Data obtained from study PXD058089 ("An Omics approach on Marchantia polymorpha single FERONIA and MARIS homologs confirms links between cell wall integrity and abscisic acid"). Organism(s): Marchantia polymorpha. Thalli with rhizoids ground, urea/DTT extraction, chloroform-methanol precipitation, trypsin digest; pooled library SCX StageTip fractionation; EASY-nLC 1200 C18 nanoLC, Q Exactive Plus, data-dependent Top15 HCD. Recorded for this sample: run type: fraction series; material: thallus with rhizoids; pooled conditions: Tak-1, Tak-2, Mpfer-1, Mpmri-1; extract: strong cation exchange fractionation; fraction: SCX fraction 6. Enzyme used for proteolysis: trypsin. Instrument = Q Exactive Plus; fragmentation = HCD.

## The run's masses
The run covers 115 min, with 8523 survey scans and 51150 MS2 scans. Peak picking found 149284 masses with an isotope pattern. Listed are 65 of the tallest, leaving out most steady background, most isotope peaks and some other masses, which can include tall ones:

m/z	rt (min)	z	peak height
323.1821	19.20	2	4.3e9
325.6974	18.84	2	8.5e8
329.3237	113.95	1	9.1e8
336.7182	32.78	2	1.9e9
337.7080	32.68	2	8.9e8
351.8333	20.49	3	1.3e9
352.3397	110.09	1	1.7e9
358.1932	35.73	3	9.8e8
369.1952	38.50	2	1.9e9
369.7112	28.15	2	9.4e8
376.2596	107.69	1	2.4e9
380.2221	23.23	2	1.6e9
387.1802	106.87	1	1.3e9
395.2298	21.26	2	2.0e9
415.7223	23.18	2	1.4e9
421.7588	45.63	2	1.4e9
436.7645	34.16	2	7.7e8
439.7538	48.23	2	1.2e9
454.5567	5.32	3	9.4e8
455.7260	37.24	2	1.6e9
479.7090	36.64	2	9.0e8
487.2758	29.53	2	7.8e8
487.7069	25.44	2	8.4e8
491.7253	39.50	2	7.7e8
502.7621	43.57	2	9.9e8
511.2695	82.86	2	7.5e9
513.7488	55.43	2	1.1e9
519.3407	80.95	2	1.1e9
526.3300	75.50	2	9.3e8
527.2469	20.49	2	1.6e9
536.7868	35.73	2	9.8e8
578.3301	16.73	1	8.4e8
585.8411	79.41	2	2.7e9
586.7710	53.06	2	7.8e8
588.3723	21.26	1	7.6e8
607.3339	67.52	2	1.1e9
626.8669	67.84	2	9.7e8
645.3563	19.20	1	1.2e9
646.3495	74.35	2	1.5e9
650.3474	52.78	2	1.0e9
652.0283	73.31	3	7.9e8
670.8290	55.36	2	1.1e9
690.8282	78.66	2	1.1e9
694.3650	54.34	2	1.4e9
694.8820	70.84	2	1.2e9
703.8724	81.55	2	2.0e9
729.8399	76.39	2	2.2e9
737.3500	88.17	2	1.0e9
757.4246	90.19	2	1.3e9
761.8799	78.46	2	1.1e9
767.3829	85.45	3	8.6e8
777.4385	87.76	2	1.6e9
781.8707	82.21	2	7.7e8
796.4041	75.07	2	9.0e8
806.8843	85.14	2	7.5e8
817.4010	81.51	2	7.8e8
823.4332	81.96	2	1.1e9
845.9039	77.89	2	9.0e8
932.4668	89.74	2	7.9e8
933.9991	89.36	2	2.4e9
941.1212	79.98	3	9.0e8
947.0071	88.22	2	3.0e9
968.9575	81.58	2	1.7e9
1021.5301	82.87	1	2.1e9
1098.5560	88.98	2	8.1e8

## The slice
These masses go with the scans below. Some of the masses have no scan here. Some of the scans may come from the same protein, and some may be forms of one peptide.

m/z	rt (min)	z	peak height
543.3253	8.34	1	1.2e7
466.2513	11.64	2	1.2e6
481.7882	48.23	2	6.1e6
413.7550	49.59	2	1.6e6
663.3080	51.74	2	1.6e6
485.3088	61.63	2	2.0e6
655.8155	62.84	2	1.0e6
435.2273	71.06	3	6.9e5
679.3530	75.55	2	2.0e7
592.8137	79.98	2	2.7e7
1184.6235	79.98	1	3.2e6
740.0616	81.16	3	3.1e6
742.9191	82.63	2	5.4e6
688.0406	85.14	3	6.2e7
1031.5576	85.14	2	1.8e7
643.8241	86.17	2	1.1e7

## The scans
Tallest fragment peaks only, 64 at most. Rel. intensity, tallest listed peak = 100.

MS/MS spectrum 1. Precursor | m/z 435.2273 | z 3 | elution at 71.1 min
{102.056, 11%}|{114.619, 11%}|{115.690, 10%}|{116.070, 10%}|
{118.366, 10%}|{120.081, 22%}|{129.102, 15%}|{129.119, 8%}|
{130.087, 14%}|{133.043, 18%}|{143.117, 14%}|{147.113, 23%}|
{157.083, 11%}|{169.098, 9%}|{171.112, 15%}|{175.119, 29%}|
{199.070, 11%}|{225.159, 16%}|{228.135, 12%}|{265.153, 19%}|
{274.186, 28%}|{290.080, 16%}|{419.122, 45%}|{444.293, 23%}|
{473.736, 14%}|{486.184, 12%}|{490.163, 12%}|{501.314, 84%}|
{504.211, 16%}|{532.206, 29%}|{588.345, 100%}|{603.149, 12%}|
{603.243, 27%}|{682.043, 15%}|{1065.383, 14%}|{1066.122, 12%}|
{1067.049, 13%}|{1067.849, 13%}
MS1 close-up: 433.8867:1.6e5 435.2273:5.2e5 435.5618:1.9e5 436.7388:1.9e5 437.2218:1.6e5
Fragment ions: y6 at 588.345 | y5 at 501.314 | b3 at 419.122 | b4 at 532.206 | y1 at 175.119 | y2 at 274.186 | b5 at 603.243 | y4 at 444.293 | a1 at 133.043 | b2 at 290.080 | a4 at 504.211 | int. GL at 171.112 | int. GL-CO at 143.117 | int. GGL at 228.135 | imm. E at 102.056
Peptide candidates: {"C[+57.0215]EEIALSGGLVR": "99%"}

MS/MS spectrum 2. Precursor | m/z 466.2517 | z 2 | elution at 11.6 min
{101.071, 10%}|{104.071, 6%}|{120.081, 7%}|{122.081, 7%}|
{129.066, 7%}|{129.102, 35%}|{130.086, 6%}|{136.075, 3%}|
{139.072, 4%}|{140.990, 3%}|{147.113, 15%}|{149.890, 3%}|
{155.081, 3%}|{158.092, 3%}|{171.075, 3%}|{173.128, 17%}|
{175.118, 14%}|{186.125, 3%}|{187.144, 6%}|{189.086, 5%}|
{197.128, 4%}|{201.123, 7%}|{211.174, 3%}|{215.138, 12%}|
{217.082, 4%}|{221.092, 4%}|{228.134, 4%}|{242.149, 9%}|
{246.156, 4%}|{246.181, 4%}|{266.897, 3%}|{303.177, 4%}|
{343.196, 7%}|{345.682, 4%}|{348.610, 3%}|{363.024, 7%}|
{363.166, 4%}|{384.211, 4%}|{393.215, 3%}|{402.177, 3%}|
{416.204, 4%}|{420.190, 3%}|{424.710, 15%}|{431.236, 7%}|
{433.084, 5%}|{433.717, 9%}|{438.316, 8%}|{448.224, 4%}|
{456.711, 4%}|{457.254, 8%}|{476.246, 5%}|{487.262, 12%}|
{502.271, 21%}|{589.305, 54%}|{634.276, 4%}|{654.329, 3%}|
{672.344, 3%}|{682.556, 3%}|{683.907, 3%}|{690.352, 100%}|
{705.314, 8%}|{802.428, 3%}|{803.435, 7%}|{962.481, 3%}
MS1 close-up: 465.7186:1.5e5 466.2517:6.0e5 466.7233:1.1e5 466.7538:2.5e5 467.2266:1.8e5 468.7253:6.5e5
Fragment ions: y6 at 690.352 | y5 at 589.305 | y4 at 502.271 | y1 at 175.118 | int. IT at 215.138 | a2 at 101.071 | b3 at 242.149 | b4 at 343.196 | y7 at 803.435 | b2 at 129.066 | y3 at 431.236 | int. IT-CO at 187.144 | int. TS at 189.086 | y6 2+ at 345.682 | y2 at 303.177 | int. IT-H2O at 197.128 | int. TS-H2O at 171.075 | y6-H2O at 672.344 | y7-H2O 2+ at 393.215 | y1-NH3 at 158.092
Peptide candidates: {"GAITSAQQR": "99%"}

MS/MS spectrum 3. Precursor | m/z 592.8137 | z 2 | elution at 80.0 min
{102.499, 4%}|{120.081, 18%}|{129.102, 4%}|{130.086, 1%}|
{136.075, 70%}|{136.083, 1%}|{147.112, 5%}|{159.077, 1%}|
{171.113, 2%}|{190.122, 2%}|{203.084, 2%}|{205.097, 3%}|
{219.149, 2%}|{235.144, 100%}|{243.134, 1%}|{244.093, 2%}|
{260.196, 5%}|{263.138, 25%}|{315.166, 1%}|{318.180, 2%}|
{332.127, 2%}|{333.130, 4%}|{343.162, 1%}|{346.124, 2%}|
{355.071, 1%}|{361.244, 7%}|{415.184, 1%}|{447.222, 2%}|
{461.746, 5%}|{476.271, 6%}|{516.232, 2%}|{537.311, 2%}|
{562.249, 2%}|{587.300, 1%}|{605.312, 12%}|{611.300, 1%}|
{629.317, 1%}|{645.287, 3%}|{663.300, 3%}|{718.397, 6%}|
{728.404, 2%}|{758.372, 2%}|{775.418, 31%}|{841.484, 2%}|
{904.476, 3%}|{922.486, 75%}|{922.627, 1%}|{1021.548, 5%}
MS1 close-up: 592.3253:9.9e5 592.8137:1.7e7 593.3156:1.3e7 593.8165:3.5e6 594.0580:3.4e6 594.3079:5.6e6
Fragment ions: a2 at 235.144 | y8 at 922.486 | imm. Y at 136.075 | y7 at 775.418 | b2 at 263.138 | imm. F at 120.081 | y5 at 605.312 | y3 at 361.244 | y4 at 476.271 | y6 at 718.397 | y1 at 147.112 | y9 at 1021.548 | y8 2+ at 461.746 | y2 at 260.196 | y1-H2O at 129.102 | int. FG at 205.097 | y8-H2O at 904.476 | int. FGI at 318.180 | int. GI at 171.113 | int. FGIE at 447.222 | int. EDT at 346.124 | y5-H2O at 587.300 | y1-NH3 at 130.086 | int. IE at 243.134 | int. GIED at 415.184
Peptide candidates: {"YVFGIEDTLK": "99%"}

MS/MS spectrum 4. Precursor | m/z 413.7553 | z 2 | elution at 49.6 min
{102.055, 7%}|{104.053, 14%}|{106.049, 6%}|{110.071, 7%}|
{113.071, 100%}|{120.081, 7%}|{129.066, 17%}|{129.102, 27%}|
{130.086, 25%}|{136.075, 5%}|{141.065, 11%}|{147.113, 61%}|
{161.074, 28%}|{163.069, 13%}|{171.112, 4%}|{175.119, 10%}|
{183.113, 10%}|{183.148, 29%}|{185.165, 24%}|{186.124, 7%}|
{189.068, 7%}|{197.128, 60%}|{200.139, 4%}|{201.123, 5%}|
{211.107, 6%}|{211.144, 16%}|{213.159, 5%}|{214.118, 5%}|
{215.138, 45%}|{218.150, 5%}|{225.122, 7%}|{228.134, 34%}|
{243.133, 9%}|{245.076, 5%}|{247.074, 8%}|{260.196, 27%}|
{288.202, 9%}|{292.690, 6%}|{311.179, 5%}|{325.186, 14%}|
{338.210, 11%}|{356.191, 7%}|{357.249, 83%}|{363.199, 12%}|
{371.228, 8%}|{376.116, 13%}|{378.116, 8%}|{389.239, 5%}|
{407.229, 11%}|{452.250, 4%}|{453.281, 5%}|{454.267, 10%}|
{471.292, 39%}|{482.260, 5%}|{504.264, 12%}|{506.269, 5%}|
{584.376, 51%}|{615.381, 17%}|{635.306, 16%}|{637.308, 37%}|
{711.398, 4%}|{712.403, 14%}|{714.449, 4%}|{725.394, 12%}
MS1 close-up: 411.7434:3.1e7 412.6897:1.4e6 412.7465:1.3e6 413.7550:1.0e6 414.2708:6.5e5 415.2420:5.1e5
Fragment ions: y3 at 357.249 | y1 at 147.113 | y5 at 584.376 | a2 at 215.138 | y4 at 471.292 | y2 at 260.196 | y1-H2O at 129.102 | y1-NH3 at 130.086 | int. LNP at 325.186 | b3-H2O at 338.210 | y4-NH3 at 454.267 | b2 at 243.133 | a1 at 102.055 | b2-H2O at 225.122 | y5 2+ at 292.690 | y4-H2O at 453.281 | b4-H2O at 452.250
Peptide candidates: {"EILNPIK": "90%"}

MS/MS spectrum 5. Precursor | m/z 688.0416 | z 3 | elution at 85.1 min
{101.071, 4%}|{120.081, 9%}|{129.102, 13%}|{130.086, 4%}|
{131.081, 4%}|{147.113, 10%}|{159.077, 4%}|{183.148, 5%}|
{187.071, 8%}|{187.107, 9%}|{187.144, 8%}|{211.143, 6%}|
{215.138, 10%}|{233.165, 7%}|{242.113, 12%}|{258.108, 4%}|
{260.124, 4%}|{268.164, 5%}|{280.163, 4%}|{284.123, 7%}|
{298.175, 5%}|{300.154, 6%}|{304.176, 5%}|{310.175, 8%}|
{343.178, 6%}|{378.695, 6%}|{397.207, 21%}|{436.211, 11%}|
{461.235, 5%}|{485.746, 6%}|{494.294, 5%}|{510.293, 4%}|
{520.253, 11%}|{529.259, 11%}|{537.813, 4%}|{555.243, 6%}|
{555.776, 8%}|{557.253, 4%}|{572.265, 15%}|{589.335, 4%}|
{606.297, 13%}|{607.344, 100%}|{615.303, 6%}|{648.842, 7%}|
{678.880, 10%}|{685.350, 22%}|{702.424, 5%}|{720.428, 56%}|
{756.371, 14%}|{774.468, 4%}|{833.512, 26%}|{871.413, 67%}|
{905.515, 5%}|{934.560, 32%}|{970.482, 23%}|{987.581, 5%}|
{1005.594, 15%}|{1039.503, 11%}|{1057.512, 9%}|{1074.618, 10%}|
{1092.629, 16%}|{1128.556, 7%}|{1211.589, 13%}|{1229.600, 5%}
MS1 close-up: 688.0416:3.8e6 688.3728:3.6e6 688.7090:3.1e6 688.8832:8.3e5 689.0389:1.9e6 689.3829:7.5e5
Fragment ions: y5 at 607.344 | b8 at 871.413 | y6 at 720.428 | y8 at 934.560 | y7 at 833.512 | b9 at 970.482 | b6 at 685.350 | y3 at 397.207 | y10 at 1092.629 | y9 at 1005.594 | b5 at 572.265 | y1-H2O at 129.102 | b12-H2O 2+ at 606.297 | b12-H2O at 1211.589 | int. SAT-H2O at 242.113 | b10-H2O at 1039.503 | b10 2+ at 529.259 | b10-H2O 2+ at 520.253 | b8 2+ at 436.211 | y10-H2O at 1074.618 | int. TL at 215.138 | y1 at 147.113 | b10 at 1057.512 | int. VS at 187.107 | y2 at 310.175 | int. AD at 187.071 | int. TL-CO at 187.144 | b11-H2O 2+ at 555.776 | b11 at 1128.556 | b7 2+ at 378.695 | b12 2+ at 615.303 | b9 2+ at 485.746 | int. LAD at 300.154 | int. LP at 211.143 | b5-NH3 at 555.243 | b6 2+ at 343.178 | int. PLS at 298.175 | b12 at 1229.600 | y5 2+ at 304.176 | y9-H2O 2+ at 494.294 | int. LP-CO at 183.148 | y9-H2O at 987.581 | int. SA at 159.077 | int. SA-CO at 131.081 | y5-H2O at 589.335 | y1-NH3 at 130.086 | y10-H2O 2+ at 537.813 | int. EQ at 258.108 | int. PLS-H2O at 280.163 | y4 at 510.293 | imm. Q at 101.071 | int. SAT at 260.124
Peptide candidates: {"KADEQLADVSATLLPLSYK": "99%"}

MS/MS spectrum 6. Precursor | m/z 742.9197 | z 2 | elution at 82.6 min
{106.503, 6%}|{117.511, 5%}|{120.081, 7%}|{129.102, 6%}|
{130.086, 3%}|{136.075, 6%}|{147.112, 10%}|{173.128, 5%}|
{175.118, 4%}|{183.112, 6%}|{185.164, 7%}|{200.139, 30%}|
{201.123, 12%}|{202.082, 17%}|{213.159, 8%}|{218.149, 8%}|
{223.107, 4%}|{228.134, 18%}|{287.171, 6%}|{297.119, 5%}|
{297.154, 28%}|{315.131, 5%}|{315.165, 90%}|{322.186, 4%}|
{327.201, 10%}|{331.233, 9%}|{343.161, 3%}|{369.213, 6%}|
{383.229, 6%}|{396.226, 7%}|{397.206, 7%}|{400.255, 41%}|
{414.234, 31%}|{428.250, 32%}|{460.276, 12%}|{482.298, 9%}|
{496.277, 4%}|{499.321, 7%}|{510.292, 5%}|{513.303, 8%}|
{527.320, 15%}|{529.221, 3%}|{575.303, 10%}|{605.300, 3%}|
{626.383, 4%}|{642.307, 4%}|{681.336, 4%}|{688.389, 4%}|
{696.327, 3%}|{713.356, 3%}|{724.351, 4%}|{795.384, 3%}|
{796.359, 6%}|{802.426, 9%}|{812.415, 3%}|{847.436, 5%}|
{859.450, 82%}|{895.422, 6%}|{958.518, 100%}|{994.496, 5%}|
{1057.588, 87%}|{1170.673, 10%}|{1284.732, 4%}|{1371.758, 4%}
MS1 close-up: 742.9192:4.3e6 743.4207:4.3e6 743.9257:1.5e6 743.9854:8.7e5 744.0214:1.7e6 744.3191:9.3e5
Fragment ions: y9 at 958.518 | b3 at 315.165 | y10 at 1057.588 | y8 at 859.450 | a4 at 400.255 | b4 at 428.250 | int. SNIV at 414.234 | y2-H2O at 200.139 | b3-H2O at 297.154 | int. NI at 228.134 | int. SN at 202.082 | b5 at 527.320 | b2 at 201.123 | y4 at 460.276 | y11 at 1170.673 | int. NIV at 327.201 | y5 at 575.303 | y1 at 147.112 | y7 at 802.426 | y3 at 331.233 | y2 at 218.149 | int. IV at 213.159 | a5 at 499.321 | int. IV-CO at 185.164 | a3 at 287.171 | b2-H2O at 183.112 | y1-H2O at 129.102 | a2 at 173.128 | b5-NH3 at 510.292 | y6 at 688.389 | b6 at 626.383 | y1-NH3 at 130.086 | int. NLD at 343.161
Peptide candidates: {"ISNIVVGNLDELAK": "99%"}

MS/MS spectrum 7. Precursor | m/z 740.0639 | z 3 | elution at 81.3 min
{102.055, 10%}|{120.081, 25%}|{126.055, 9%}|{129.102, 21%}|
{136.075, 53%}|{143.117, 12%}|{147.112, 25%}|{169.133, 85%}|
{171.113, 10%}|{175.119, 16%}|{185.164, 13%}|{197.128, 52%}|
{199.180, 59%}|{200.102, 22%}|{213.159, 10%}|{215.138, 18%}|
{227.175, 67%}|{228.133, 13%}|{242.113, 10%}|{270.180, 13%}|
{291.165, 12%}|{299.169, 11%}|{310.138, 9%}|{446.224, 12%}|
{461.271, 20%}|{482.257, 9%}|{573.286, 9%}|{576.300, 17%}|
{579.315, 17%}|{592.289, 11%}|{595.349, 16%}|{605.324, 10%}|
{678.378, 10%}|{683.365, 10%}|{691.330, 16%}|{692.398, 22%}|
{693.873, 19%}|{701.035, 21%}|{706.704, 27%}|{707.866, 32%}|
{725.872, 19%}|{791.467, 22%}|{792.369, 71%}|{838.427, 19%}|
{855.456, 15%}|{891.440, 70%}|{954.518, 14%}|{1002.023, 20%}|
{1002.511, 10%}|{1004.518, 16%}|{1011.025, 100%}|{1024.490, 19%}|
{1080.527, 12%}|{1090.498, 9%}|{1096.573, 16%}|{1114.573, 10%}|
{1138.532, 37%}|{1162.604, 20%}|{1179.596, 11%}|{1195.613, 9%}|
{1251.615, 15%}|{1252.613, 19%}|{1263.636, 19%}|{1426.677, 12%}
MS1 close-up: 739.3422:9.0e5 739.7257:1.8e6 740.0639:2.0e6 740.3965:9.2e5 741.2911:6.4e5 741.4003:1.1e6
Fragment ions: y19 2+ at 1011.025 | a2 at 169.133 | y7 at 792.369 | y8 at 891.440 | imm. Y at 136.075 | b2 at 197.128 | y20 3+ at 706.704 | y1 at 147.112 | b8 at 791.467 | y1-H2O at 129.102 | y4 at 461.271 | y19-H2O 2+ at 1002.023 | y11 at 1162.604 | y12 at 1263.636 | int. TI at 215.138 | y5 at 576.300 | b6 at 579.315 | y6 at 691.330 | y9 at 1004.518 | b9 at 954.518 | int. GLV at 270.180 | int. LV-CO at 185.164 | y8 2+ at 446.224 | y13 at 1426.677 | int. GL-CO at 143.117 | int. LV at 213.159 | int. GL at 171.113 | b7 at 678.378 | imm. E at 102.055 | y19-NH3 2+ at 1002.511 | int. PN[+0.9840]GLV at 482.257 | y11-NH3 2+ at 573.286 | b12-H2O at 1195.613 | int. PPN[+0.9840] at 310.138
Peptide candidates: {"VPPN[+0.9840]GLVLYTGTIVTDDGKEK picked at isotope +1": "90%"}

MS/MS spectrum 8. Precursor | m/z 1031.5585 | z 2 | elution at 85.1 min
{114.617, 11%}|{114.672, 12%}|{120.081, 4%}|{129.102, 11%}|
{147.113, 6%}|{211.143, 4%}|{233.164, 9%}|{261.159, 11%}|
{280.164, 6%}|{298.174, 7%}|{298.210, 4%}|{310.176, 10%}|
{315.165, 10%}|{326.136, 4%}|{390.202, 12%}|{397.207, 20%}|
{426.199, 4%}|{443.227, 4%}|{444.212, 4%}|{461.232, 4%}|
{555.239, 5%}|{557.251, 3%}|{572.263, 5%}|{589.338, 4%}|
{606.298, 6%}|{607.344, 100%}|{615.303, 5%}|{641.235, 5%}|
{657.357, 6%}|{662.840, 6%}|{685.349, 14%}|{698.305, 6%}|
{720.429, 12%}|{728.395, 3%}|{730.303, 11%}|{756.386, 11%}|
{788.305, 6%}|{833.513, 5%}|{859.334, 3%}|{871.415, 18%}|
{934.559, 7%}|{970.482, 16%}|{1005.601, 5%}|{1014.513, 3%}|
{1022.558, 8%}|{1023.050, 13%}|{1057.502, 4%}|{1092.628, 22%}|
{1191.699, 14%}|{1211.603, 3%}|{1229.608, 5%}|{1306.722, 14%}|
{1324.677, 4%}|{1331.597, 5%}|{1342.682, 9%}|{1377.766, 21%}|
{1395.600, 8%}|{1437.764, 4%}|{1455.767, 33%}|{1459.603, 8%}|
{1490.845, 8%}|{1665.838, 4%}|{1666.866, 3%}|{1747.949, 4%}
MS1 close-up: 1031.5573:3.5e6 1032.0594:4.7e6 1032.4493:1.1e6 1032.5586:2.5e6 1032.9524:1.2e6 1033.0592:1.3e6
The same neutral mass as scan 5, at another charge and at about the same time. Shared peaks include that scan's y2, y3, y5, y6, y7, y8, y9 and y10.
Fragment ions: y5 at 607.344 | b14 at 1455.767 | y10 at 1092.628 | y13 at 1377.766 | y3 at 397.207 | b8 at 871.415 | b9 at 970.482 | b6 at 685.349 | y12 at 1306.722 | y11 at 1191.699 | parent-NH3 2+ at 1023.050 | y6 at 720.429 | y1-H2O at 129.102 | b7 at 756.386 | y2 at 310.176 | b3 at 315.165 | b13 at 1342.682 | parent-H2O 2+ at 1022.558 | y14 at 1490.845 | int. PLS at 298.174 | y8 at 934.559 | y1 at 147.113 | b13-H2O 2+ at 662.840 | b12-H2O 2+ at 606.298 | int. PLS-H2O at 280.164 | a6 at 657.357 | b5 at 572.263 | y9 at 1005.601 | b12 at 1229.608 | b12 2+ at 615.303 | b5-NH3 at 555.239 | y7 at 833.513 | b14-H2O at 1437.764 | y5-H2O at 589.338 | int. LP at 211.143 | b13-H2O at 1324.677 | b4 at 444.212 | y16 at 1747.949 | b4-H2O at 426.199 | a7 at 728.395
Peptide candidates: {"KADEQLADVSATLLPLSYK": "99%"}

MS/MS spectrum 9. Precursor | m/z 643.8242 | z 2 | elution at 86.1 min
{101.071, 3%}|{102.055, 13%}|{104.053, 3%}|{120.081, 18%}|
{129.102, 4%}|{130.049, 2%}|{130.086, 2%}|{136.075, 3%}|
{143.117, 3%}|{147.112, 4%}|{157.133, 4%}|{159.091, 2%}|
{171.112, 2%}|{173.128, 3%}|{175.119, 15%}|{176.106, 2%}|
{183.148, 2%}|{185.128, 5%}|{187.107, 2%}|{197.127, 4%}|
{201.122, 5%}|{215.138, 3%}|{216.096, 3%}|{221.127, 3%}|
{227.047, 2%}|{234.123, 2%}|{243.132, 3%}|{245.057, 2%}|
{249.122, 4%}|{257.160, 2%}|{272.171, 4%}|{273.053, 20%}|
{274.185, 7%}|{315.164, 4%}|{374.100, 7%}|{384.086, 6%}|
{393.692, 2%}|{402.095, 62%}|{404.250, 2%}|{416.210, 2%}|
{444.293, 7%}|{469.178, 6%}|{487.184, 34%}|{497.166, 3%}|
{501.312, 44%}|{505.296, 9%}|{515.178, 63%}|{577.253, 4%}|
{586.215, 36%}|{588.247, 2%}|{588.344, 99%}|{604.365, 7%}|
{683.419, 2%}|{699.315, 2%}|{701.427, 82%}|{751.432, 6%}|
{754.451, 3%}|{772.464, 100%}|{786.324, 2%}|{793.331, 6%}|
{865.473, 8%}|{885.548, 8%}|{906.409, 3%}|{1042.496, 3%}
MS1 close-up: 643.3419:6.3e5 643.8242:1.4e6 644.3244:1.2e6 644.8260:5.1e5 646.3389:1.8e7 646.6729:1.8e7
Relative to scan 1, this peptide measures about 17.03 Da lighter. Shared peaks include scan 1's y1, y2, y4, y5 and y6. Moved by the same mass: that scan's b2 to 273.053, b3 to 402.095, b4 to 515.178, b5 to 586.215.
Fragment ions: y8 at 772.464 | y6 at 588.344 | y7 at 701.427 | b4 at 515.178 | b3 at 402.095 | y5 at 501.312 | b5 at 586.215 | a4 at 487.184 | b2 at 273.053 | y1 at 175.119 | imm. E at 102.055 | y9 at 885.548 | y4 at 444.293 | y2 at 274.185 | a3 at 374.100 | b3-H2O at 384.086 | int. IA at 185.128 | int. LS at 201.122 | int. IA-CO at 157.133 | int. LSGG at 315.164 | int. LS-CO at 173.128 | y8-H2O at 754.451 | int. EI-CO at 215.138 | int. EI at 243.132 | b4-H2O at 497.166 | int. GL-CO at 143.117 | y7-H2O at 683.419 | y2-NH3 at 257.160 | a2 at 245.057 | int. GL at 171.112 | b7 at 786.324
Peptide candidates: {"C[+39.9949]EEIALSGGLVR": "75%", "something unlisted": "25%"}

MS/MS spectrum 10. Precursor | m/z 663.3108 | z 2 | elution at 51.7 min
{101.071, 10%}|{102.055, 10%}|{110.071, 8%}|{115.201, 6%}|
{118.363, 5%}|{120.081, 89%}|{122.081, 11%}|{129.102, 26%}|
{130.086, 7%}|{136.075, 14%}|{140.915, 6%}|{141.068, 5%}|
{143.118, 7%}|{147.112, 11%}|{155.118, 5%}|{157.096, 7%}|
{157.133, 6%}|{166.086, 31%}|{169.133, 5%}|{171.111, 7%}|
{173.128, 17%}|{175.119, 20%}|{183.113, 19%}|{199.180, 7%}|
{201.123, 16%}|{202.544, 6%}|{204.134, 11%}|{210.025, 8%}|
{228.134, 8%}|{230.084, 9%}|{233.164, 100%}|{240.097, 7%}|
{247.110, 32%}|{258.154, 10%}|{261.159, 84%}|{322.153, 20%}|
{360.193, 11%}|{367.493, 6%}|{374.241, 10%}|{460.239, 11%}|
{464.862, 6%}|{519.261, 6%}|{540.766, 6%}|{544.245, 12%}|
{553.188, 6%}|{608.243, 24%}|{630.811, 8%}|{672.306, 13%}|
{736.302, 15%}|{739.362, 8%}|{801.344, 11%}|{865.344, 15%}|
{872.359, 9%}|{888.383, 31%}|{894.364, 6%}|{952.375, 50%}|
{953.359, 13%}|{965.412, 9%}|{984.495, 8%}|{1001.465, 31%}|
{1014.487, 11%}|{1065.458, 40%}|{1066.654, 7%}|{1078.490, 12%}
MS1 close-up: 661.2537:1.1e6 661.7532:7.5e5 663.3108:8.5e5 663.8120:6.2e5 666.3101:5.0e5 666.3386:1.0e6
Fragment ions: a2 at 233.164 | imm. F at 120.081 | b2 at 261.159 | y8 at 952.375 | y9 at 1065.458 | y9-CH4SO at 1001.465 | y8-CH4SO at 888.383 | y5 at 608.243 | y1 at 175.119 | y2 at 322.153 | int. LS-H2O at 183.113 | int. LS-CO at 173.128 | int. LS at 201.123 | y7 at 865.344 | y6 at 736.302 | y6-CH4SO at 672.306 | y5-CH4SO at 544.245 | y7-CH4SO at 801.344 | b3 at 374.241 | imm. E at 102.055 | y2-CH4SO at 258.154 | imm. Q at 101.071
Peptide candidates: {"FLLSEQGNDM[+15.9949]R": "99%"}

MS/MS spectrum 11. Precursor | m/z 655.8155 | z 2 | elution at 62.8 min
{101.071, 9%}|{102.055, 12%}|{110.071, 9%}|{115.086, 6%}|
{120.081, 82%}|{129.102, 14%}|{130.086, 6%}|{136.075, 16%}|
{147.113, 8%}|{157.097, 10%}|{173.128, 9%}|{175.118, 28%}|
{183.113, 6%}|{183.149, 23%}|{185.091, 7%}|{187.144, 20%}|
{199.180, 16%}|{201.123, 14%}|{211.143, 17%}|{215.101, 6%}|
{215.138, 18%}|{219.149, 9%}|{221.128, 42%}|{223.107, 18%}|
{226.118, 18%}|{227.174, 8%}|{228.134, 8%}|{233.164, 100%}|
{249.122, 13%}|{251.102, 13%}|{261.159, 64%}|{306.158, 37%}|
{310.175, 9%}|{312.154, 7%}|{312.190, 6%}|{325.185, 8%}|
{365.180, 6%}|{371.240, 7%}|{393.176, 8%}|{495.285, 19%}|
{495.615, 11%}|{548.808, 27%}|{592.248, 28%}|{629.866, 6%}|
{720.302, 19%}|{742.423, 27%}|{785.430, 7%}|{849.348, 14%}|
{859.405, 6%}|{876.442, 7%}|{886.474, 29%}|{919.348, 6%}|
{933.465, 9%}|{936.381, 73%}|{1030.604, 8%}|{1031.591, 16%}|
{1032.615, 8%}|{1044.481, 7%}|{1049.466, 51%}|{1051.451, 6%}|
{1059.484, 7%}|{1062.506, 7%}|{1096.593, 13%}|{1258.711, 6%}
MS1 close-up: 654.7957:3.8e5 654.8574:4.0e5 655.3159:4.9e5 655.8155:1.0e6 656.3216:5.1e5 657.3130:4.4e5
Fragment ions: a2 at 233.164 | imm. F at 120.081 | y8 at 936.381 | b2 at 261.159 | y9 at 1049.466 | y2 at 306.158 | y1 at 175.118 | y5 at 592.248 | y6 at 720.302 | int. LL-CO at 199.180 | y7 at 849.348 | int. LS at 201.123 | imm. E at 102.055 | int. LS-CO at 173.128 | imm. Q at 101.071 | int. LL at 227.174 | int. LS-H2O at 183.113 | y8-NH3 at 919.348
Peptide candidates: {"FLLSEQGNDMR picked at isotope +1": "99%"}

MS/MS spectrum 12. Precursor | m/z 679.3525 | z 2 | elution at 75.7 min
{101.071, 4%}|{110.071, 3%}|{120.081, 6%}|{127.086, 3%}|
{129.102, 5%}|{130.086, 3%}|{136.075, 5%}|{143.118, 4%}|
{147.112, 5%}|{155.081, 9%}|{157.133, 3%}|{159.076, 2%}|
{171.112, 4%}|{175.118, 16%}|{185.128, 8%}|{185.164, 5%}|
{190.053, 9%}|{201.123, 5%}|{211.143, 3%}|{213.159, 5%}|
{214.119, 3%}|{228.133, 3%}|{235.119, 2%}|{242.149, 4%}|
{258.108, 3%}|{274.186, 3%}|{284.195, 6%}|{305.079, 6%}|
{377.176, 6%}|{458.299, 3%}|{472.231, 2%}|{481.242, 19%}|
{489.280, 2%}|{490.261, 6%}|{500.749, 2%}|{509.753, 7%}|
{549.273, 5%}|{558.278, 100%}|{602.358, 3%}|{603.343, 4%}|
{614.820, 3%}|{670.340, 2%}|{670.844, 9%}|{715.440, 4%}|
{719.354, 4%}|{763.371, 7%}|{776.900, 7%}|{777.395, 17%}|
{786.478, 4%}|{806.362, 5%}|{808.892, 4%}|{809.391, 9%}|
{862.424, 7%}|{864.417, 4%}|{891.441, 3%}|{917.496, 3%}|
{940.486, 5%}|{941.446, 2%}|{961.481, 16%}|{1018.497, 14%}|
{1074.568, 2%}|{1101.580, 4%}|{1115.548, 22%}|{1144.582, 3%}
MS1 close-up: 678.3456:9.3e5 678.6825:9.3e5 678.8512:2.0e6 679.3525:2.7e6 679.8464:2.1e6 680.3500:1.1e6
Fragment ions: y10 2+ at 558.278 | y10 at 1115.548 | y8 2+ at 481.242 | y1 at 175.118 | y8 at 961.481 | y9 at 1018.497 | parent-NH3 2+ M+1 at 670.844 | int. PG at 155.081 | y6 at 763.371 | y9 2+ at 509.753 | y3 at 377.176 | y4 at 490.261 | y10-H2O 2+ at 549.273 | int. IS at 201.123 | a2 at 101.071 | int. GL-CO at 143.118 | y7 at 864.417 | int. GL at 171.112 | b3 at 242.149 | y5 at 603.343 | y11 2+ at 614.820 | int. LP at 211.143 | int. PG-CO at 127.086 | parent-NH3 2+ at 670.340 | y9-H2O 2+ at 500.749 | y8-H2O 2+ at 472.231
Peptide candidates: {"AGLPGPTC[+57.0215]LISDR picked at isotope +1": "85%", "AGLPGPTC[+57.0215]IISDR picked at isotope +1": "10%"}
These differ only by I and L, which have the same mass.

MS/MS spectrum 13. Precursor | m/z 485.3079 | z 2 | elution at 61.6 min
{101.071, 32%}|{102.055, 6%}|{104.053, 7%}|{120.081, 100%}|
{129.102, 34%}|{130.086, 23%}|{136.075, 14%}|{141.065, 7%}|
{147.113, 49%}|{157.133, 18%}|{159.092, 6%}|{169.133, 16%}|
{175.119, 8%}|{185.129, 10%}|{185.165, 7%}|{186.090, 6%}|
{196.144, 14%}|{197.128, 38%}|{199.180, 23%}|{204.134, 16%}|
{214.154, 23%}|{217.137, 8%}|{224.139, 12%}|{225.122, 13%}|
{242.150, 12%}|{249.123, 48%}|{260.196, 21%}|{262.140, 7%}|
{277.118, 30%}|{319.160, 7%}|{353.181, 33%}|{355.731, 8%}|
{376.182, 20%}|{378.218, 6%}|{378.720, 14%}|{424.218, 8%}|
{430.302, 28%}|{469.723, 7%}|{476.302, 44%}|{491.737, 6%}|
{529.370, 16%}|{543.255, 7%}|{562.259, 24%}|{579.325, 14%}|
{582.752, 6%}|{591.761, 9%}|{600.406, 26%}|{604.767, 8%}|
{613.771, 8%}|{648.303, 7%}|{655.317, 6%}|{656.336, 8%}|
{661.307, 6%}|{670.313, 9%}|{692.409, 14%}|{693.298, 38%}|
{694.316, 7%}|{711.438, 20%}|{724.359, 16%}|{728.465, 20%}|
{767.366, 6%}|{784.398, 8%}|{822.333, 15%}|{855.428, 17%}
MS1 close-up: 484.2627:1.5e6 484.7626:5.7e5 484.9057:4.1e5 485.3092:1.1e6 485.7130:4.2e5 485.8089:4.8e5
Fragment ions: y1 at 147.113 | parent-H2O 2+ at 476.302 | y1-H2O at 129.102 | b3-NH3 at 353.181 | a1 at 101.071 | y4 at 430.302 | y6 at 600.406 | y1-NH3 at 130.086 | a2 at 214.154 | y2 at 260.196 | y7 at 728.465 | y7-NH3 at 711.438 | y5 at 529.370 | b7-H2O at 692.409 | b6-H2O at 579.325 | b2-NH3 at 225.122 | b2 at 242.150 | b2-H2O at 224.139 | b4-NH3 at 424.218
Peptide candidates: {"QLQAVGLIK": "99%"}
Apparently also in the isolation window: FEMWGDGK, charge 2, m/z 485.21; its peaks: y2 at 204.134 | b2 at 277.118 | y3 at 319.160 | y4 at 376.182 | y5 at 562.259 | y6 at 693.298

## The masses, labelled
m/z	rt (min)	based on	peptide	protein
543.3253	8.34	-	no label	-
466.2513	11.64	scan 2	GAITSAQQR	eRF1/Pelota-like N-terminal domain-containing protein (A0A176WFJ1)
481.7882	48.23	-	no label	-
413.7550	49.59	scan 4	EILNPIK	Glycosyltransferase (A0A176VGQ3)
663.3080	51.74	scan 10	FLLSEQGNDM[+15.9949]R	Glycosyltransferase (A0A176VGQ3)
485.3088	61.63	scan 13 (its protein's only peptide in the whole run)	QLQAVGLIK	UDP-3-O-acyl-N-acetylglucosamine deacetylase (A0A176W760) (rests on one peptide)
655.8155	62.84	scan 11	FLLSEQGNDMR picked at isotope +1	Glycosyltransferase (A0A176VGQ3)
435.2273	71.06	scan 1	C[+57.0215]EEIALSGGLVR	Ribosomal protein L13a (A0A176VC95)
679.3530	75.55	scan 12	AGLPGPTC[+57.0215]LISDR picked at isotope +1	Glycosyltransferase (A0A176VGQ3)
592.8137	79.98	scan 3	YVFGIEDTLK	eRF1/Pelota-like N-terminal domain-containing protein (A0A176WFJ1)
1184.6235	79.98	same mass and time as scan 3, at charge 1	YVFGIEDTLK	eRF1/Pelota-like N-terminal domain-containing protein (A0A176WFJ1)
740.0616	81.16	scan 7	VPPN[+0.9840]GLVLYTGTIVTDDGKEK picked at isotope +1	eRF1/Pelota-like N-terminal domain-containing protein (A0A176WFJ1)
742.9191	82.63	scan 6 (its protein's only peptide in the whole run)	ISNIVVGNLDELAK	5'-nucleotidase (A0A176VJ45) (rests on one peptide)
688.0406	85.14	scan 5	KADEQLADVSATLLPLSYK	Ribosomal protein L13a (A0A176VC95)
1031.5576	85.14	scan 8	KADEQLADVSATLLPLSYK	Ribosomal protein L13a (A0A176VC95)
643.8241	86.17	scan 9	C[+39.9949]EEIALSGGLVR (uncertain)	Ribosomal protein L13a (A0A176VC95), if the peptide is right

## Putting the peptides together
- Scans 1, 5 and 8: 2 peptides of Ribosomal protein L13a (AXG93_406s1550, A0A176VC95). These scans cover residues 43-54 and 189-207 of its 212 residues. Scan 9 may belong here too.
- Scans 2, 3 and 7: 3 peptides of eRF1/Pelota-like N-terminal domain-containing protein (AXG93_2834s1190, A0A176WFJ1). These scans cover residues 102-110, 117-137 and 332-341 of its 467 residues.
- Scans 4, 10, 11 and 12: 3 peptides of Glycosyltransferase (AXG93_1403s1010, A0A176VGQ3). These scans cover residues 128-140, 214-220 and 472-482 of its 517 residues.